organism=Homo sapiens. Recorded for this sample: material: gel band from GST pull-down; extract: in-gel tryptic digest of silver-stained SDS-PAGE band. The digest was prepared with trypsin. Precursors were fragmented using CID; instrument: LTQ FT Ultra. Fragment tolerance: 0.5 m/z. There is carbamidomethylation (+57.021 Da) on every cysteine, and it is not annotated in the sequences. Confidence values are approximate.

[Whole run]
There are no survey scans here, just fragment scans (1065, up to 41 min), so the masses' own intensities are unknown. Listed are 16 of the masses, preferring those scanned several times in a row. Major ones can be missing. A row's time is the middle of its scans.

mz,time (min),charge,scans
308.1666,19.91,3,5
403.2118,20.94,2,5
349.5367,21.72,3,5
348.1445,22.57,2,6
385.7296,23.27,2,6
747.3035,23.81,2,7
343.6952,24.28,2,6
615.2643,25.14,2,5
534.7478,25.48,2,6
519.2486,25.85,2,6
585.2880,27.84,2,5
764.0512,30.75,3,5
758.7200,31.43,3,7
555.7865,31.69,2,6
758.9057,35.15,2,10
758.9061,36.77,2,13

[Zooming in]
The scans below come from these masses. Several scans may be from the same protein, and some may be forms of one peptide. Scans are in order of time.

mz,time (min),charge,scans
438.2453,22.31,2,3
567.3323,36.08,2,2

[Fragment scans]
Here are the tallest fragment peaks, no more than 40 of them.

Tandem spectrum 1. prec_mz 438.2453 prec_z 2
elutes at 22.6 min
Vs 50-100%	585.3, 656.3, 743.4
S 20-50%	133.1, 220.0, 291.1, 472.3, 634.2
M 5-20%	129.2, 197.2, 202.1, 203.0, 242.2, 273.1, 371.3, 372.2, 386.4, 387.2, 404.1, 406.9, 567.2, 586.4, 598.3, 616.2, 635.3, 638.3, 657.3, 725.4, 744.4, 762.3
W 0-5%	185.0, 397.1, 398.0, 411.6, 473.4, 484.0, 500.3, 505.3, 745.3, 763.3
Ions assigned:
y3: 404.1
y4: 505.3
y5: 634.2
y6: 762.3
b2: 242.2
b3: 371.3
b4: 472.3
y1-H2O: 129.2
b4 iso1: 473.4
y5 iso1: 635.3
y6 iso1: 763.3
Sequences that fit:
  LQETKEK (prob. 70%)
  something else (prob. 30%)

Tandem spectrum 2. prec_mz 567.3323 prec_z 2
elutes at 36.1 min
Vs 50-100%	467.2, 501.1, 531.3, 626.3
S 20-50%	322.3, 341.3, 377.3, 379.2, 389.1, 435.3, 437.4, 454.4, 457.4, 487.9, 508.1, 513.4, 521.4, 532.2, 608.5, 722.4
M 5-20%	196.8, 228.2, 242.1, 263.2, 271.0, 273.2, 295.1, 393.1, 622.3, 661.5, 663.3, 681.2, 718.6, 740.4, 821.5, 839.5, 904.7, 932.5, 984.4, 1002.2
Ions assigned:
y2: 295.1
y4: 508.1
y6: 722.4
b5: 513.4
b6: 626.3
b7: 740.4
b8: 839.5
b8-H2O: 821.5
b9-H2O: 984.4
Sequences that fit:
  GILQTLNVYL (prob. 99%)
Protein: E3 ubiquitin-protein ligase RNF26 (RNF26, Q9BY78)

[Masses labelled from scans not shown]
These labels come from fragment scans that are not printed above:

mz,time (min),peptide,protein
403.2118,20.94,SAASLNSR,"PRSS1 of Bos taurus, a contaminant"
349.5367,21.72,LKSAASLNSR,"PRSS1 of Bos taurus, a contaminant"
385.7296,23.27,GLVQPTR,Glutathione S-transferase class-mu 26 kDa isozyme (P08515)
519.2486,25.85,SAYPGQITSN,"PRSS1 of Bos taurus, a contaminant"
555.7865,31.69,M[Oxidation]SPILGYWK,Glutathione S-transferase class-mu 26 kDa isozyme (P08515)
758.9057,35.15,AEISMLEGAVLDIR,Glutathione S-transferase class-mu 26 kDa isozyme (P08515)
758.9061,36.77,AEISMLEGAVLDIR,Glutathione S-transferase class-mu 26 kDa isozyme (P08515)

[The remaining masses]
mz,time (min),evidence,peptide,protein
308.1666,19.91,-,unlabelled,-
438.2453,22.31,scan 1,LQETKEK (uncertain),-
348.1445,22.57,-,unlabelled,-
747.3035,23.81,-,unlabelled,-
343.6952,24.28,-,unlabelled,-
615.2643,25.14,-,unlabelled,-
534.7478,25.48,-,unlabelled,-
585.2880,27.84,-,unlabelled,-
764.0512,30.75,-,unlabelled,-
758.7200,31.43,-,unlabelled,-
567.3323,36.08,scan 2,GILQTLNVYL,RNF26